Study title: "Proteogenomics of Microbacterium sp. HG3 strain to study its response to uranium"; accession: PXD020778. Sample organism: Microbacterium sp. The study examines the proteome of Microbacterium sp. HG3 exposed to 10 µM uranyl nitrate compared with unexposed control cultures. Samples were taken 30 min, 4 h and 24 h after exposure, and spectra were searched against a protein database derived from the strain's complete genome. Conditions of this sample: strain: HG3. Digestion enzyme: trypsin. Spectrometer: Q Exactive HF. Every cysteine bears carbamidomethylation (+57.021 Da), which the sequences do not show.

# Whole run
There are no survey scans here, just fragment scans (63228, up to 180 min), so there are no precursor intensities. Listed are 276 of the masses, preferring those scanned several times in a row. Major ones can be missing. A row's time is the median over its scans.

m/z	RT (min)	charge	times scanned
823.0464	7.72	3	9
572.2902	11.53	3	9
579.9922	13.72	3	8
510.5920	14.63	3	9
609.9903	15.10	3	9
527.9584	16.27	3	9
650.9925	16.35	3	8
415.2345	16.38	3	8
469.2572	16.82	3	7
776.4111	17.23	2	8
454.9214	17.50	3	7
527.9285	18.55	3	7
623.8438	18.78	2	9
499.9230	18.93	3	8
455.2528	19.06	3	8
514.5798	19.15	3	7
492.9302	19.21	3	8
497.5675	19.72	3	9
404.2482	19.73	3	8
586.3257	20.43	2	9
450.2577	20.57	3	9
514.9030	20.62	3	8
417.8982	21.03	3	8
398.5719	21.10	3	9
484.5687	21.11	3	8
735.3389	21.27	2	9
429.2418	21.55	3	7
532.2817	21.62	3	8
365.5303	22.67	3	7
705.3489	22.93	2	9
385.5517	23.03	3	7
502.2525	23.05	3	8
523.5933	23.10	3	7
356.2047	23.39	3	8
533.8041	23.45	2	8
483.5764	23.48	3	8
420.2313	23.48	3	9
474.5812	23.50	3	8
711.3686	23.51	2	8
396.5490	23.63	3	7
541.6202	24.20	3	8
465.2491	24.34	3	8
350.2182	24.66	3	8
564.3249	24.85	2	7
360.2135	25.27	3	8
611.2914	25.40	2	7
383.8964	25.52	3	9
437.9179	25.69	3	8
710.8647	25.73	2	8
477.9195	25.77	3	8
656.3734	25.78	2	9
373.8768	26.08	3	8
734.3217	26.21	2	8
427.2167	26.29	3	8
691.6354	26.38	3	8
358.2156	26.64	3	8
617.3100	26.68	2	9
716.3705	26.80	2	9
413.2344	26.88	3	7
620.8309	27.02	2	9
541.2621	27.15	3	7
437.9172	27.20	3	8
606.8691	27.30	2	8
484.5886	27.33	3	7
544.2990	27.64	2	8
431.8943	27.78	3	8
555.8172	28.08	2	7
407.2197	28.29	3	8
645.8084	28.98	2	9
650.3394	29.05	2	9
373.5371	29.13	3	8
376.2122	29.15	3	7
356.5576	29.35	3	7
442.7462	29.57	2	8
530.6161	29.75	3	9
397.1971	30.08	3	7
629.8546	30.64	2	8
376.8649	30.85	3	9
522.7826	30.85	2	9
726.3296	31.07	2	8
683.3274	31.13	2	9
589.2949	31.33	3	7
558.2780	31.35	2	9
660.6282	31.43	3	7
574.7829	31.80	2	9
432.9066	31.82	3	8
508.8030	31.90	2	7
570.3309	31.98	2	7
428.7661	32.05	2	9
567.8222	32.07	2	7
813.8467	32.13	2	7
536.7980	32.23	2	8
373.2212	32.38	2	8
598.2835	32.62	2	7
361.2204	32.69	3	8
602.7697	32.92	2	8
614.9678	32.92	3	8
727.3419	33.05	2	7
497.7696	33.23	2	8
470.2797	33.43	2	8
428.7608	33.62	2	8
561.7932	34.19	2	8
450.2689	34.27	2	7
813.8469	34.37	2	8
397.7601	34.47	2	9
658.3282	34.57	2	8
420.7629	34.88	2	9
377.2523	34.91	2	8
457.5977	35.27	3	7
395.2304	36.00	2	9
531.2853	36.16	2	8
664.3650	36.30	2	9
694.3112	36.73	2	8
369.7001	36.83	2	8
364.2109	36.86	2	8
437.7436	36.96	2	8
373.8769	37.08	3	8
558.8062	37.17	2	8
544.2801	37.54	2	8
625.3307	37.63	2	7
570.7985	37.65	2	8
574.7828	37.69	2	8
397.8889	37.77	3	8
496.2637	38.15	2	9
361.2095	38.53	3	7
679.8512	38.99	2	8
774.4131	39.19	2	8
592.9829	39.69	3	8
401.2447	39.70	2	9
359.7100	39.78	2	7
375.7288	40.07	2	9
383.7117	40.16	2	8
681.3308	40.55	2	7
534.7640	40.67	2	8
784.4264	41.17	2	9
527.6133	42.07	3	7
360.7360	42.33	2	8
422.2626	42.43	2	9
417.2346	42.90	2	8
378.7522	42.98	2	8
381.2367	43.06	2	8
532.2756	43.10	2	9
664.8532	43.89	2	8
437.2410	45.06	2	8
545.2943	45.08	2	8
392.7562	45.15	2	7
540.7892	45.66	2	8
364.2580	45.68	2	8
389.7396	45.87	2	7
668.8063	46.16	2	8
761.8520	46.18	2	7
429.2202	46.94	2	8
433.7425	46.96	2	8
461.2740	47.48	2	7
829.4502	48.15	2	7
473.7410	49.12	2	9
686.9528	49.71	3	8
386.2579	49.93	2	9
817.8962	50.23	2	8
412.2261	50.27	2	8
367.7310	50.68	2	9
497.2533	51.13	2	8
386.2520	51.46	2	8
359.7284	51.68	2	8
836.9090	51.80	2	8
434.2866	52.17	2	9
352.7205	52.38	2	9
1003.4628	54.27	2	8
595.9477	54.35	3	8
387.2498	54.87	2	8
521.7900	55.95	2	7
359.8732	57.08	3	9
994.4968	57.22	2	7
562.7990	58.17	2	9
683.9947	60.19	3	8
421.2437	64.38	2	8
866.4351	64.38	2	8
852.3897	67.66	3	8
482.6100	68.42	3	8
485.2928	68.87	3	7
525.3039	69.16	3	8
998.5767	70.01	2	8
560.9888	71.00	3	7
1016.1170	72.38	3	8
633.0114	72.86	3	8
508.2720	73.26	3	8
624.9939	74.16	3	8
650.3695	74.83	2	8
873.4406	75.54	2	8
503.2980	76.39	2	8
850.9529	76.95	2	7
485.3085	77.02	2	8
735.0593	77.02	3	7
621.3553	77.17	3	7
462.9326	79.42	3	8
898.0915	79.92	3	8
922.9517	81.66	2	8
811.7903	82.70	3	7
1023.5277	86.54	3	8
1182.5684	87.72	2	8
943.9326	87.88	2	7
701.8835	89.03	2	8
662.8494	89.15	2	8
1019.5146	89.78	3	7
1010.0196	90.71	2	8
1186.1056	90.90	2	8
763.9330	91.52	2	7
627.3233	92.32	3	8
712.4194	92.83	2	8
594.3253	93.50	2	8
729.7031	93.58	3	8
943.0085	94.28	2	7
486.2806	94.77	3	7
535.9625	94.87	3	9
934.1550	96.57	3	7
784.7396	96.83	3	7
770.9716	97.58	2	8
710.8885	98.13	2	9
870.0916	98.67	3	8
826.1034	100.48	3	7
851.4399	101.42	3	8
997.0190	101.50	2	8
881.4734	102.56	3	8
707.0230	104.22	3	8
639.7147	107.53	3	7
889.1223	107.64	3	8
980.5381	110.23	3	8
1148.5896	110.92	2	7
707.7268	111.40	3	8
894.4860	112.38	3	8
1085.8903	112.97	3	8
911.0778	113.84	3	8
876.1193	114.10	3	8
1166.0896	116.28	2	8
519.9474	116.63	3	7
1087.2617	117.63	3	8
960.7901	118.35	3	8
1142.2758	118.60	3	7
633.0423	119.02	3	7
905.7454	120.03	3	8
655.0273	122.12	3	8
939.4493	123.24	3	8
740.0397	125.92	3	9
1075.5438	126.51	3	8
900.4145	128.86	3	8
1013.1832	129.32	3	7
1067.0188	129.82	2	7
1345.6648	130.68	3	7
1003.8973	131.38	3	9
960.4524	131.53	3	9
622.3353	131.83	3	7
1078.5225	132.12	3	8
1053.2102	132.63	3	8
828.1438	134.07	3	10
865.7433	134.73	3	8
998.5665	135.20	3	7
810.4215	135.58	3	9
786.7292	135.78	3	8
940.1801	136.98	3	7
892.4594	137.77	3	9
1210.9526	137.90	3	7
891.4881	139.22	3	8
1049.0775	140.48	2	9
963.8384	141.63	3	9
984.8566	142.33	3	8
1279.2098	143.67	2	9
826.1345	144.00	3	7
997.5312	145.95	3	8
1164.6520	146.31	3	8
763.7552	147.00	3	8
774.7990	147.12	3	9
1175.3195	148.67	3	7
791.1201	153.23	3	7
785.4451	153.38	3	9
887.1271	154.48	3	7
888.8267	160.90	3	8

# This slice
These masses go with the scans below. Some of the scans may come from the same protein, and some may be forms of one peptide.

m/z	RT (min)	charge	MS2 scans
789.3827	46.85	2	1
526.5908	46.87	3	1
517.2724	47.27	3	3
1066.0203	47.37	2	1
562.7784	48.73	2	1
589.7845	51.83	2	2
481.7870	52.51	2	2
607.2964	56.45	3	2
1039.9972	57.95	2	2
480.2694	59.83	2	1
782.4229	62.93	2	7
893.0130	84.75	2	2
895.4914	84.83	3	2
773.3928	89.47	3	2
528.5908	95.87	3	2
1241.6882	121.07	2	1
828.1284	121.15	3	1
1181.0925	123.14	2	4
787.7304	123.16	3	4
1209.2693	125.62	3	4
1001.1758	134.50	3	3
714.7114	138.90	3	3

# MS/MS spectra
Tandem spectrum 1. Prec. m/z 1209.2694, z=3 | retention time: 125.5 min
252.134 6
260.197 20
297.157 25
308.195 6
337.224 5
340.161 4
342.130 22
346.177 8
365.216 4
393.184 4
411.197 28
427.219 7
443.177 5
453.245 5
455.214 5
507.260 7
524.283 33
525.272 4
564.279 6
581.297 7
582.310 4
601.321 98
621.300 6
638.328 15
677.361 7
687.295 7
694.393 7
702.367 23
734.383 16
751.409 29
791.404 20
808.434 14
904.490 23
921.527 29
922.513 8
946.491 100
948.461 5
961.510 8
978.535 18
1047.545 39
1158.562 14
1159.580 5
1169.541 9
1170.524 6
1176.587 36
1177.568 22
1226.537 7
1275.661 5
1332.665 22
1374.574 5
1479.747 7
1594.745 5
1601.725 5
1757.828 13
Plausible peptides:
  INPQANLGIGPPITDGFYYDFGVETPFTPEDIK (prob. 0.99)
From: a variant or close relative of Threonine--tRNA ligase (thrS, A0AAD3X8C7, Microbacterium maritypicum)
Peak identities:
y2 260.20
y5 601.32
y6 702.37
y8 946.49
y9 1047.55
y10 1176.59
y11 1275.66
y12 1332.67
y13 1479.75
y14 1594.75
y15 1757.83
b4 453.25
b5 524.28
b6 638.33
b7 751.41
b8 808.43
b9 921.53
b10 978.54
y10-18 1158.56
b5-17 507.26
b6-17 621.30
b7-17 734.38
b8-17 791.40
b9-17 904.49
b10-17 961.51
GPP internal 252.13
PQA internal 297.16
PPI internal 308.20
NPQ internal 340.16
PED internal 342.13
TPF internal 346.18
IGPP internal 365.22
NPQA internal 411.20
PITD internal 427.22
TPED internal 443.18
PEDI internal 455.21
PPITDG internal 581.30
PFTPED internal 687.30

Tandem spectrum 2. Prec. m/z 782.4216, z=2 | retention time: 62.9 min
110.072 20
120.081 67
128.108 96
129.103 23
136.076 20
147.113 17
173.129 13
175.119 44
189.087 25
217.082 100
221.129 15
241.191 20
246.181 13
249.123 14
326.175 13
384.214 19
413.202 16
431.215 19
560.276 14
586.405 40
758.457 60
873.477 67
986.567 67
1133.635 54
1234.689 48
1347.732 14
Plausible peptides:
  SEITFIDGDKGILR (prob. 0.99)
From: Citrate synthase (PWF71_11025, A0AAJ5V9N1, Microbacterium maritypicum)
Peak identities:
y1 175.12
y5 586.41
y7 758.46
y8 873.48
y9 986.57
y10 1133.64
y11 1234.69
b2 217.08
b4 431.22
b4-18 413.20
b5-18 560.28
a2 189.09
TF-28 internal 221.13
TF internal 249.12
imm F 120.08

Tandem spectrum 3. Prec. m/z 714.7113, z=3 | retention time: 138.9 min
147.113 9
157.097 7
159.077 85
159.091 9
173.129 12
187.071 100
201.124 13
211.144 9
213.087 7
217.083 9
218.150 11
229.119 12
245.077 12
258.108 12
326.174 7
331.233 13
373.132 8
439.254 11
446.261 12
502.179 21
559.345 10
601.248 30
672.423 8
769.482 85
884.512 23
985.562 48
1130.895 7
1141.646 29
Plausible peptides:
  DAADEVLSSLGVTDPLLDLAK (prob. 0.99)
From: Citrate synthase (PWF71_11025, A0AAJ5V9N1, Microbacterium maritypicum)
Peak identities:
y1 147.11
y2 218.15
y3 331.23
y4 446.26
y5 559.35
y6 672.42
y7 769.48
y8 884.51
y9 985.56
y11 1141.65
b2 187.07
b3 258.11
b4 373.13
b5 502.18
b6 601.25
y2-17 201.12
a2 159.08
GV internal 157.10
PL internal 211.14
DP internal 213.09
TD internal 217.08
EV internal 229.12
DE internal 245.08
DPL internal 326.17
DPLL internal 439.25

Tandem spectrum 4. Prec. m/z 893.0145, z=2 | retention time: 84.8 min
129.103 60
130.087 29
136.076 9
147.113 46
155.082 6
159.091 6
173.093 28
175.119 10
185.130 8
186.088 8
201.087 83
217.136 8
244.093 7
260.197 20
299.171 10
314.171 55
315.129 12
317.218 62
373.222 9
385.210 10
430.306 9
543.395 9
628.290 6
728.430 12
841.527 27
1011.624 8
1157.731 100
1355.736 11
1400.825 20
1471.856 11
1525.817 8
Plausible peptides:
  AELANEPFKLELIGLK (prob. 0.99)
From: Threonine--tRNA ligase (thrS, A0AAD3X8C7, Microbacterium maritypicum)
Peak identities:
y1 147.11
y2 260.20
y3 317.22
y4 430.31
y5 543.40
y10 1157.73
y12 1400.83
y13 1471.86
b2 201.09
b3 314.17
b4 385.21
b6 628.29
b12 1355.74
b14 1525.82
y1-18 129.10
y1-17 130.09
a2 173.09
LA internal 185.13
AN internal 186.09
NE internal 244.09
LAN internal 299.17
ANE internal 315.13
PFK internal 373.22

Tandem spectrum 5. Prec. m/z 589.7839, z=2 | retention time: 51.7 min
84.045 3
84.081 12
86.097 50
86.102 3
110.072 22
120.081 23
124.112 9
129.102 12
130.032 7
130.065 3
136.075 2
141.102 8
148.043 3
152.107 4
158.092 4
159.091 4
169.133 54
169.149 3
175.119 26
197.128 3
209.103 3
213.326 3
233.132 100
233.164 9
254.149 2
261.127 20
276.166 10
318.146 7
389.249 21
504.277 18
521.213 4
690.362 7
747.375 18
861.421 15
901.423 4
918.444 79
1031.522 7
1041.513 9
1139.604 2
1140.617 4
Plausible peptides:
  M[Oxidation]IGNGWDLTR (prob. 0.99)
From: Threonine--tRNA ligase (thrS, A0AAD3X8C7, Microbacterium maritypicum)
Peak identities:
y1 175.12
y2 276.17
y3 389.25
y4 504.28
y5 690.36
y6 747.38
y7 861.42
y8 918.44
y9 1031.52
b2 261.13
b3 318.15
y1-17 158.09
y8-17 901.42
b2-64 197.13
b3-64 254.15
a2 233.13
imm L/I 86.10
imm W 159.09

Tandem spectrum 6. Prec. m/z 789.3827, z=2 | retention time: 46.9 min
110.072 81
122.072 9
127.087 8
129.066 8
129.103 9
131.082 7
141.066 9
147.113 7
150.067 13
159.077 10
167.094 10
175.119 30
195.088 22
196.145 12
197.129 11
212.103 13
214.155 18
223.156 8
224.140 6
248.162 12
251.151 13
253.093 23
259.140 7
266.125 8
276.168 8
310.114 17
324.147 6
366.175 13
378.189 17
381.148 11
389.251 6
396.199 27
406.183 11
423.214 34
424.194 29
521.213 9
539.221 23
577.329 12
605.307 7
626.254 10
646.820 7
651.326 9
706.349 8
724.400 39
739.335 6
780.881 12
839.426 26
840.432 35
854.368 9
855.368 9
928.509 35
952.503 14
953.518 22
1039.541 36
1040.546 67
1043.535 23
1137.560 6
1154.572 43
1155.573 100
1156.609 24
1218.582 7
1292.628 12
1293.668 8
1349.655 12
Plausible peptides:
  GTAGHDSIDFSTLTR (prob. 0.99)
From: Citrate synthase (PWF71_11025, A0AAJ5V9N1, Microbacterium maritypicum)
Peak identities:
y1 175.12
y2 276.17
y3 389.25
y5 577.33
y6 724.40
y7 839.43
y8 952.50
y9 1039.54
y10 1154.57
b2 159.08
b5 424.19
b6 539.22
b7 626.25
b8 739.34
b9 854.37
y2-17 259.14
b2-18 141.07
b3-18 212.10
b5-18 406.18
b6-18 521.21
a2 131.08
a5 396.20
AGH internal 266.13
GHD internal 310.11
imm H 110.07
b9 13C 855.37
Probable second peptide in the scan: VWHLDPVQEQVTK (2+), giving y1 147.11, y2 248.16, b3 423.21, b5 651.33, y8 928.51, y9 1043.54

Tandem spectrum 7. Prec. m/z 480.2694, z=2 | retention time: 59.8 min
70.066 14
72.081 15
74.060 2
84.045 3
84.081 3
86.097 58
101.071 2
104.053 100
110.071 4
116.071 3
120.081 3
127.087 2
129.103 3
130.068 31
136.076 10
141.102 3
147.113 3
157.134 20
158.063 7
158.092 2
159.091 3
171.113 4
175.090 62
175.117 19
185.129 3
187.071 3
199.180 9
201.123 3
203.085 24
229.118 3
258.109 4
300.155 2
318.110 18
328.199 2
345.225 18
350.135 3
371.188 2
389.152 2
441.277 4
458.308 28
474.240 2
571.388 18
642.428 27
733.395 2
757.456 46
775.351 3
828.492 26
Plausible peptides:
  MADALLGIR (prob. 0.98)
From: Prephenate dehydratase (pheA, A0ACD4B4W1, Microbacterium maritypicum)
Peak identities:
y1 175.12
y3 345.23
y4 458.31
y5 571.39
y6 642.43
y7 757.46
y8 828.49
b2 203.09
b3 318.11
b4 389.15
y1-17 158.09
y3-17 328.20
y4-17 441.28
a2 175.09
AL-28 internal 157.13
LG internal 171.11
AL internal 185.13
AD internal 187.07
ADA internal 258.11
DAL internal 300.16
imm L/I 86.10
imm M 104.05

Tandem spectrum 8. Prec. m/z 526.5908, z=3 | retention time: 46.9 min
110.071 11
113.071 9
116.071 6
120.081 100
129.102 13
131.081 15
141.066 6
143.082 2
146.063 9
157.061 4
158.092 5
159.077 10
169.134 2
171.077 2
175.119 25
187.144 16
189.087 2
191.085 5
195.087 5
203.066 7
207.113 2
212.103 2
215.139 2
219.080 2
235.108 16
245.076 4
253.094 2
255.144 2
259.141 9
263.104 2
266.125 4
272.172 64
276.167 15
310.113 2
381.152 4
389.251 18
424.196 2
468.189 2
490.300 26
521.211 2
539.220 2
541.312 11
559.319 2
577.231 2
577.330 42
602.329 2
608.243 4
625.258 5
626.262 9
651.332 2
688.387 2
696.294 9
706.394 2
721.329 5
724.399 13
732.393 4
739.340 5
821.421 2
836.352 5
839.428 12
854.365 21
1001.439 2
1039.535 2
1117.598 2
The same neutral mass as scan 6, in a different charge state and at about the same time. The peaks in common include that scan's b9, y1, y2, y3, y5, y6, y7 and y9.
Plausible peptides:
  GTAGHDSIDFSTLTR (prob. 0.99)
From: Citrate synthase (PWF71_11025, A0AAJ5V9N1, Microbacterium maritypicum)
Peak identities:
y1 175.12
y2 276.17
y3 389.25
y4 490.30
y5 577.33
y6 724.40
y7 839.43
y9 1039.54
b2 159.08
b5 424.20
b6 539.22
b8 739.34
b9 854.37
b10 1001.44
y1-17 158.09
y2-17 259.14
y5-18 559.32
y6-18 706.39
y7-18 821.42
b2-18 141.07
b3-18 212.10
b6-18 521.21
b7-18 608.24
b8-18 721.33
b9-18 836.35
a2 131.08
ST-18 internal 171.08
TL-28 internal 187.14
ST internal 189.09
GH internal 195.09
DS internal 203.07
FS-28 internal 207.11
TL internal 215.14
FS internal 235.11
HD internal 253.09
DF internal 263.10
AGH internal 266.13
GHD internal 310.11
AGHD internal 381.15
imm H 110.07
imm F 120.08

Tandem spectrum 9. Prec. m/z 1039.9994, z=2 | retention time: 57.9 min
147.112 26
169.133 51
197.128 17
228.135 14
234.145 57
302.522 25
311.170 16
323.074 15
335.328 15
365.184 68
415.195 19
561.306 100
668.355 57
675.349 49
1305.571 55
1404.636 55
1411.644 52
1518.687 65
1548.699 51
Plausible peptides:
  LNFGVHSEEYEVNPVMSK (prob. 0.99)
From: Citrate synthase (PWF71_11025, A0AAJ5V9N1, Microbacterium maritypicum)
Peak identities:
y1 147.11
y2 234.15
y3 365.18
y5 561.31
y6 675.35
y12 1411.64
y13 1548.70
b2 228.14
b6 668.36
b11 1305.57
b12 1404.64
b13 1518.69
b4-17 415.20
PV-28 internal 169.13
PV internal 197.13
VNP internal 311.17

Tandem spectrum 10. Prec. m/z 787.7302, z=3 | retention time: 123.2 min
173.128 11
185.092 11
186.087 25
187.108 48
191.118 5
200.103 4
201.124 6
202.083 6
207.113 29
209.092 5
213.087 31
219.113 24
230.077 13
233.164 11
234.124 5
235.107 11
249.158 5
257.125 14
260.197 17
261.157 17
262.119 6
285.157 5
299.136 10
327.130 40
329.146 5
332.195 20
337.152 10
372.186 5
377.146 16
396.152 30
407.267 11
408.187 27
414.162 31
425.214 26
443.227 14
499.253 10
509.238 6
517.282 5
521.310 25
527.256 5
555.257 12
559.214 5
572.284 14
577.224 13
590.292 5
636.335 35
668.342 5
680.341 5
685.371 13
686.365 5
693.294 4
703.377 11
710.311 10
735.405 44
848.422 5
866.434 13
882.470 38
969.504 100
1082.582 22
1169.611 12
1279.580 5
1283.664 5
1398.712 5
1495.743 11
Plausible peptides:
  SVGQAFLYPDNSLSFVDNFLK (prob. 0.99)
From: Citrate synthase (PWF71_11025, A0AAJ5V9N1, Microbacterium maritypicum)
Peak identities:
y2 260.20
y3 407.27
y4 521.31
y4^2 261.16
y5 636.34
y6 735.41
y7 882.47
y8 969.50
y9 1082.58
y10 1169.61
y11 1283.66
y13 1495.74
b2 187.11
b4 372.19
b5 443.23
b6 590.29
b7 703.38
b8 866.43
b12 1279.58
b5-18 425.21
b6-18 572.28
b7-18 685.37
b8-18 848.42
SL-28 internal 173.13
PD-28 internal 185.09
GQ internal 186.09
AF-28 internal 191.12
QA internal 200.10
SL internal 201.12
NS internal 202.08
SF-28 internal 207.11
PD internal 213.09
AF internal 219.11
DN internal 230.08
NF-28 internal 234.12
SF internal 235.11
GQA internal 257.13
NF internal 262.12
VGQ internal 285.16
PDN internal 327.13
VDN internal 329.15
AFL internal 332.20
DNF internal 377.15
PDNS internal 414.16

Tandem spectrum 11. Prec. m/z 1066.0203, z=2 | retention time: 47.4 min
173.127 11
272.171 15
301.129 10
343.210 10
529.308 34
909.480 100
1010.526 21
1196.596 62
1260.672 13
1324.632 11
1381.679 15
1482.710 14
Plausible peptides:
  TVFEATTGQGETPPADSVAPR (prob. 0.90)
From: a variant or close relative of Exodeoxyribonuclease 7 large subunit (xseA, A0AAJ5SI51, Microbacterium maritypicum)
Peak identities:
y2 272.17
y3 343.21
y5 529.31
y9 909.48
y10 1010.53
y12 1196.60
y13 1324.63
y14 1381.68
y15 1482.71
a2 173.13

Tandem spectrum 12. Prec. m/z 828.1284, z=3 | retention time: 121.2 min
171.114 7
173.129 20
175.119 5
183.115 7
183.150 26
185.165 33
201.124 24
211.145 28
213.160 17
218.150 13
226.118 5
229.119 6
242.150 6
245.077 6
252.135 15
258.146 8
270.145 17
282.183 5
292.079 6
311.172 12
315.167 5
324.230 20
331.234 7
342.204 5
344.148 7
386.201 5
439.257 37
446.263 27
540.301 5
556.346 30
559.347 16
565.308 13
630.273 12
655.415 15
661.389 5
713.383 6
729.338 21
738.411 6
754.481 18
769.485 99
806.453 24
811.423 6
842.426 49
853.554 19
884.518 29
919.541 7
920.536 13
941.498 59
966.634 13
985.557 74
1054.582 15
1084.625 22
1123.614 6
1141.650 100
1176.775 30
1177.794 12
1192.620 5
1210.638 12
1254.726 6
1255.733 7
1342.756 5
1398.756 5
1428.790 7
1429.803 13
Against scan 3, this peptide measures about 340.25 Da heavier. Shared peaks include that scan's y2, y3, y4, y5, y7, y8, y9 and y11. Shifted by that mass: that scan's b4 to 713.38 (b7 here), b5 to 842.43 (b8 here), b6 to 941.50 (b9 here).
Plausible peptides:
  LVKDAADEVLSSLGVTDPLLDLAK (prob. 0.99)
From: Citrate synthase (PWF71_11025, A0AAJ5V9N1, Microbacterium maritypicum)
Peak identities:
y2 218.15
y3 331.23
y4 446.26
y5 559.35
y7 769.49
y8 884.52
y9 985.56
y10 1084.63
y11 1141.65
y12 1254.73
y14 1428.79
b2 213.16
b7 713.38
b8 842.43
b9 941.50
b10 1054.58
b14 1398.76
y2-17 201.12
b3-17 324.23
b4-17 439.26
b11-18 1123.61
b12-18 1210.64
a2 185.17
LG internal 171.11
PL-28 internal 183.15
PL internal 211.15
EV internal 229.12
DE internal 245.08
SLG internal 258.15
KDA internal 315.17
EVL internal 342.20
DEV internal 344.15
KDAA internal 386.20
y12 13C 1255.73
y14 13C 1429.80

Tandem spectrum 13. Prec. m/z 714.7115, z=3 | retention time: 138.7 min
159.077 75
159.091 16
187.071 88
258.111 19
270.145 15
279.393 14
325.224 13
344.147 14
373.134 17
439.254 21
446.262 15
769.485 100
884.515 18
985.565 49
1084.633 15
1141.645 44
Same precursor as scan 3 and at about the same time. Shared peaks include that scan's b2, b3, b4, y4, y7, y8, y9 and y11.
Plausible peptides:
  DAADEVLSSLGVTDPLLDLAK (prob. 0.90)
From: Citrate synthase (PWF71_11025, A0AAJ5V9N1, Microbacterium maritypicum)
Peak identities:
y4 446.26
y7 769.49
y8 884.52
y9 985.57
y10 1084.63
y11 1141.65
b2 187.07
b3 258.11
b4 373.13
a2 159.08
DEV internal 344.15
DPLL internal 439.25

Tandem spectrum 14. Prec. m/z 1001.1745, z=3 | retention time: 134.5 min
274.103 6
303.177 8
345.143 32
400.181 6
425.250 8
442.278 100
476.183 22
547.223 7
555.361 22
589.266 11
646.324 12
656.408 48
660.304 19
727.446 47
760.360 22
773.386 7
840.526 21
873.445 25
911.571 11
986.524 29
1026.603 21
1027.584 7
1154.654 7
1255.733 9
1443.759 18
Plausible peptides:
  SDAAMIAIENSIEGGVSTTQDALATLPGLR (prob. 0.99)
From: Prephenate dehydratase (pheA, A0ACD4B4W1, Microbacterium maritypicum)
Peak identities:
y4 442.28
y5 555.36
y6 656.41
y7 727.45
y8 840.53
y9 911.57
y10 1026.60
y11 1154.65
b3 274.10
b4 345.14
b5 476.18
b6 589.27
b7 660.30
b8 773.39
y4-17 425.25

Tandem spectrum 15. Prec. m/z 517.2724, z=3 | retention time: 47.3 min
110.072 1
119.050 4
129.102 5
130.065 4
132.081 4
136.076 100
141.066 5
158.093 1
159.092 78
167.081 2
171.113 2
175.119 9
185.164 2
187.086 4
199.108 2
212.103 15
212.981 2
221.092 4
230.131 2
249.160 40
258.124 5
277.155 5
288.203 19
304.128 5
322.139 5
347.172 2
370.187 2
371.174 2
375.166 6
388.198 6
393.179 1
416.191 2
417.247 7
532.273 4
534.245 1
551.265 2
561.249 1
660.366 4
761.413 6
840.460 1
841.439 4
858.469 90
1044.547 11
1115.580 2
Plausible peptides:
  IYGTAWPTKDELR (prob. 0.99)
From: a variant or close relative of Threonine--tRNA ligase (thrS, A0AAD3X8C7, Microbacterium maritypicum)
Peak identities:
y1 175.12
y2 288.20
y3 417.25
y4 532.27
y5 660.37
y6 761.41
y7 858.47
y8 1044.55
y9 1115.58
b2 277.16
y1-17 158.09
y4-17^2 258.12
y7-18 840.46
y7-17 841.44
a2 249.16
PT-28 internal 171.11
PT internal 199.11
YG internal 221.09
YGT-18 internal 304.13
YGT internal 322.14
YGTA internal 393.18
GTAW internal 416.19
imm Y 136.08
imm W 159.09

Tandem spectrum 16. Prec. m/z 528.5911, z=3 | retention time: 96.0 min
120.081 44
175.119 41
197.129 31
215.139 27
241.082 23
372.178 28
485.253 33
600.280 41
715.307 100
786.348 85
Plausible peptides:
  ELEELALADDYFR (prob. 0.99)
From: Citrate synthase (PWF71_11025, A0AAJ5V9N1, Microbacterium maritypicum)
Peak identities:
y1 175.12
y3 485.25
y4 600.28
y5 715.31
y6 786.35
b3 372.18
a2 215.14
imm F 120.08

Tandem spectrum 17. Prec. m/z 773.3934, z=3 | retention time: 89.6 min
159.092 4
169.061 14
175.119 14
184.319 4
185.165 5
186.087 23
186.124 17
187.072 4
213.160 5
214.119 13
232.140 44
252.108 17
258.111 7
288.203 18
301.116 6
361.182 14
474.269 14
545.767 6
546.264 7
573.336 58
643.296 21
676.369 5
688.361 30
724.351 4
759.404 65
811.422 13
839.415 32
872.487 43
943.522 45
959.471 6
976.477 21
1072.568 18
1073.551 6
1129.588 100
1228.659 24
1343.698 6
Plausible peptides:
  GQDWRPVHNVGEALADVLEGR (prob. 0.99)
From: Prephenate dehydratase (pheA, A0ACD4B4W1, Microbacterium maritypicum)
Peak identities:
y1 175.12
y2 232.14
y3 361.18
y4 474.27
y5 573.34
y6 688.36
y7 759.40
y8 872.49
y9 943.52
y10 1072.57
y11 1129.59
y12 1228.66
b2 186.09
b3 301.12
b5 643.30
b7 839.42
b8 976.48
b9^2 545.77
b2-17 169.06
a7 811.42
VL-28 internal 185.17
NV-28 internal 186.12
GE internal 187.07
VL internal 213.16
NV internal 214.12
HN internal 252.11
GEA internal 258.11
imm W 159.09
b9^2 13C 546.26

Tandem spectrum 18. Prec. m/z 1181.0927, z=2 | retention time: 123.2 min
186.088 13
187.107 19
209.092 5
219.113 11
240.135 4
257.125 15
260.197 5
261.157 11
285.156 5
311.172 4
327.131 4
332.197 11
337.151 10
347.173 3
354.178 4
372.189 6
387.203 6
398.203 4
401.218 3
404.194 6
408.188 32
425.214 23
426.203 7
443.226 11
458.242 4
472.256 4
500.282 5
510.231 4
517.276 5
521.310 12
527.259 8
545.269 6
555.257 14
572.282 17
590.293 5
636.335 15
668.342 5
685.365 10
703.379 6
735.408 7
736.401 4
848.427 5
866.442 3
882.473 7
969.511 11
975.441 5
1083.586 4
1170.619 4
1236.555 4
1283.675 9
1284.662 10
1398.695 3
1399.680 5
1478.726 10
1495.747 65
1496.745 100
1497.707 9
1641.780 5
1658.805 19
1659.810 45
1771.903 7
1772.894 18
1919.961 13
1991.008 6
The same neutral mass as scan 10, at another charge and at about the same time. Recurring here: scan 10's y2, y4, y5, y6, y7, y8, y11 and y13.
Plausible peptides:
  SVGQAFLYPDNSLSFVDNFLK (prob. 0.99)
From: Citrate synthase (PWF71_11025, A0AAJ5V9N1, Microbacterium maritypicum)
Peak identities:
y2 260.20
y4 521.31
y5 636.34
y6 735.41
y7 882.47
y8 969.51
y11 1283.68
y12 1398.70
y13 1495.75
y14 1658.81
y15 1771.90
b2 187.11
b4 372.19
b5 443.23
b6 590.29
b7 703.38
b8 866.44
y13-17 1478.73
y14-17 1641.78
b4-18 354.18
b5-18 425.21
b5-17 426.20
b6-18 572.28
b7-18 685.37
b8-18 848.43
GQ internal 186.09
AF internal 219.11
GQA internal 257.13
VGQ internal 285.16
PDN internal 327.13
AFL internal 332.20
QAF internal 347.17
GQAF internal 404.19
y13 13C 1496.75

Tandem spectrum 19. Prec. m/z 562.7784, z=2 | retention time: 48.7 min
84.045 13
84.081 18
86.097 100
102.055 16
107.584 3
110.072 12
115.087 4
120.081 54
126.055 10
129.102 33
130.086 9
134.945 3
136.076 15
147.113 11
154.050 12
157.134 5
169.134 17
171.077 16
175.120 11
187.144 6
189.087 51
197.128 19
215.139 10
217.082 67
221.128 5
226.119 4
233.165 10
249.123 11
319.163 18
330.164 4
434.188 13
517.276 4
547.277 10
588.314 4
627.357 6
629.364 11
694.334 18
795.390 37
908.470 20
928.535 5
Against scan 2, this peptide measures about 439.29 Da lighter. Recurring here: that scan's b2. Shifted by that mass: scan 2's y5 to 147.11 (y1 here), y7 to 319.16 (y3 here), y8 to 434.19 (y4 here), y9 to 547.28 (y5 here), y10 to 694.33 (y6 here).
Plausible peptides:
  SEITFIDGDK (prob. 0.99)
From: Citrate synthase (PWF71_11025, A0AAJ5V9N1, Microbacterium maritypicum)
Peak identities:
y1 147.11
y3 319.16
y4 434.19
y5 547.28
y6 694.33
y7 795.39
y8 908.47
b2 217.08
b3 330.16
y1-18 129.10
y1-17 130.09
a2 189.09
IT-28 internal 187.14
IT-18 internal 197.13
IT internal 215.14
TF-28 internal 221.13
TF internal 249.12
imm E-18 84.05
imm K-17 84.08
imm L/I 86.10
imm E 102.06
imm F 120.08

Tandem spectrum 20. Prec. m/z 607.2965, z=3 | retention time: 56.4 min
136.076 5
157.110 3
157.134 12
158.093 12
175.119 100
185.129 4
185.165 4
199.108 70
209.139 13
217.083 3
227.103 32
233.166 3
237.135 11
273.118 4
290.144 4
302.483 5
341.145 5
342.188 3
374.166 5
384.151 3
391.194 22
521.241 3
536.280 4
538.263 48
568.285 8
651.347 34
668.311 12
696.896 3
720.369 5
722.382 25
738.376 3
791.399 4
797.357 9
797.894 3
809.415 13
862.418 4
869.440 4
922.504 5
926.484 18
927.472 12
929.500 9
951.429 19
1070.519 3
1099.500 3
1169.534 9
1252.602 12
Plausible peptides:
  PENARPNDGFALFTDR (prob. 0.99)
From: Threonine--tRNA ligase (thrS, A0AAD3X8C7, Microbacterium maritypicum)
Peak identities:
y1 175.12
y2 290.14
y3 391.19
y4 538.26
y5 651.35
y6 722.38
y11 1252.60
b2 227.10
b3 341.15
b5 568.29
b9 951.43
b11 1169.53
y1-18 157.11
y1-17 158.09
y2-17 273.12
y3-17 374.17
y4-17 521.24
a2 199.11
AL-28 internal 157.13
AL internal 185.13
TD internal 217.08
NAR internal 342.19
PNDG internal 384.15

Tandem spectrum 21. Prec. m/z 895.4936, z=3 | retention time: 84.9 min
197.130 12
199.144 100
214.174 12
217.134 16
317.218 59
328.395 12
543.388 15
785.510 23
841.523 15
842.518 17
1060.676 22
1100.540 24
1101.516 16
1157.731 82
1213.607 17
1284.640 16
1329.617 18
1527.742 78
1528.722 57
Compared with scan 4, the neutral mass is about 899.44 Da heavier. Recurring here: scan 4's y3, y5 and y10. Moved by the same mass: scan 4's b3 to 1213.61 (b11 here), b4 to 1284.64 (b12 here), b6 to 1527.74 (b14 here).
Plausible peptides:
  VVTDEEARAELANEPFKLELIGLK (prob. 0.90)
From: Threonine--tRNA ligase (thrS, A0AAD3X8C7, Microbacterium maritypicum)
Peak identities:
y3 317.22
y5 543.39
y7 785.51
y9 1060.68
y10 1157.73
b2 199.14
b11 1213.61
b12 1284.64
b14 1527.74

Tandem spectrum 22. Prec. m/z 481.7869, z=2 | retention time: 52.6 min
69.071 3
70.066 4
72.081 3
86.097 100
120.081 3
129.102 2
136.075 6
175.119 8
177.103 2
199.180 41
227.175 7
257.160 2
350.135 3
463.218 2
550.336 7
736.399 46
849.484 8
Plausible peptides:
  IIGEYLVR (prob. 0.99)
From: Prephenate dehydratase (pheA, A0ACD4B4W1, Microbacterium maritypicum)
Peak identities:
y1 175.12
y4 550.34
y6 736.40
y7 849.48
b2 227.18
y2-17 257.16
a2 199.18
GEY internal 350.14
IGEY internal 463.22
imm V 72.08
imm L/I 86.10
imm Y 136.08

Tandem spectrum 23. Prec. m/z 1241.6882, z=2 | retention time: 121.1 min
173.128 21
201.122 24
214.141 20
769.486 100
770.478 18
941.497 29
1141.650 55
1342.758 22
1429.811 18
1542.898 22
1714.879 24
The same neutral mass as scan 12, in a different charge state and at about the same time. The peaks in common include that scan's b9, y7 and y11.
Plausible peptides:
  LVKDAADEVLSSLGVTDPLLDLAK (prob. 0.60)
From: Citrate synthase (PWF71_11025, A0AAJ5V9N1, Microbacterium maritypicum), if the peptide is right
Peak identities:
y7 769.49
y11 1141.65
b9 941.50
y2-17 201.12

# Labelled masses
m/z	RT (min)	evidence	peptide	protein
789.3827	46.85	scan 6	GTAGHDSIDFSTLTR	Citrate synthase (A0AAJ5V9N1)
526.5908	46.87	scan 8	GTAGHDSIDFSTLTR	Citrate synthase (A0AAJ5V9N1)
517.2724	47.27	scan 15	IYGTAWPTKDELR	a variant or close relative of thrS
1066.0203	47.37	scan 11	TVFEATTGQGETPPADSVAPR	a variant or close relative of xseA
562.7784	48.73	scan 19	SEITFIDGDK	Citrate synthase (A0AAJ5V9N1)
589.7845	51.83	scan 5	M[Oxidation]IGNGWDLTR	thrS
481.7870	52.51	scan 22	IIGEYLVR	pheA
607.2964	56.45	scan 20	PENARPNDGFALFTDR	thrS
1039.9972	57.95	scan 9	LNFGVHSEEYEVNPVMSK	Citrate synthase (A0AAJ5V9N1)
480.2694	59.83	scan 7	MADALLGIR	pheA
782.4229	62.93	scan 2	SEITFIDGDKGILR	Citrate synthase (A0AAJ5V9N1)
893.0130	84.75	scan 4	AELANEPFKLELIGLK	thrS
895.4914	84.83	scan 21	VVTDEEARAELANEPFKLELIGLK	thrS
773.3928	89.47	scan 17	GQDWRPVHNVGEALADVLEGR	pheA
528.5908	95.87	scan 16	ELEELALADDYFR	Citrate synthase (A0AAJ5V9N1)
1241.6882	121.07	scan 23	LVKDAADEVLSSLGVTDPLLDLAK (uncertain)	Citrate synthase (A0AAJ5V9N1), if the peptide is right
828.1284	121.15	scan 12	LVKDAADEVLSSLGVTDPLLDLAK	Citrate synthase (A0AAJ5V9N1)
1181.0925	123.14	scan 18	SVGQAFLYPDNSLSFVDNFLK	Citrate synthase (A0AAJ5V9N1)
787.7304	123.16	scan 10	SVGQAFLYPDNSLSFVDNFLK	Citrate synthase (A0AAJ5V9N1)
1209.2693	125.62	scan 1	INPQANLGIGPPITDGFYYDFGVETPFTPEDIK	a variant or close relative of thrS
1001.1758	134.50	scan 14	SDAAMIAIENSIEGGVSTTQDALATLPGLR	pheA
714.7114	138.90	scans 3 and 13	DAADEVLSSLGVTDPLLDLAK	Citrate synthase (A0AAJ5V9N1)

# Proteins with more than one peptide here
- Scans 1, 4, 5, 15, 20 and 21: 6 peptides of Threonine--tRNA ligase (thrS, A0AAD3X8C7, Microbacterium maritypicum) or of its close relatives.
- Scans 2, 3, 6, 8, 9, 10, 12, 13, 16, 18 and 19: 8 peptides of Citrate synthase (PWF71_11025, A0AAJ5V9N1, Microbacterium maritypicum). These scans cover residues 25-39, 58-71, 183-221 and 322-358 of its 429 residues. Scan 23 may belong here too.
- Scans 7, 14, 17 and 22: 4 peptides of Prephenate dehydratase (pheA, A0ACD4B4W1, Microbacterium maritypicum). These scans cover residues 29-87 and 257-265 of its 313 residues.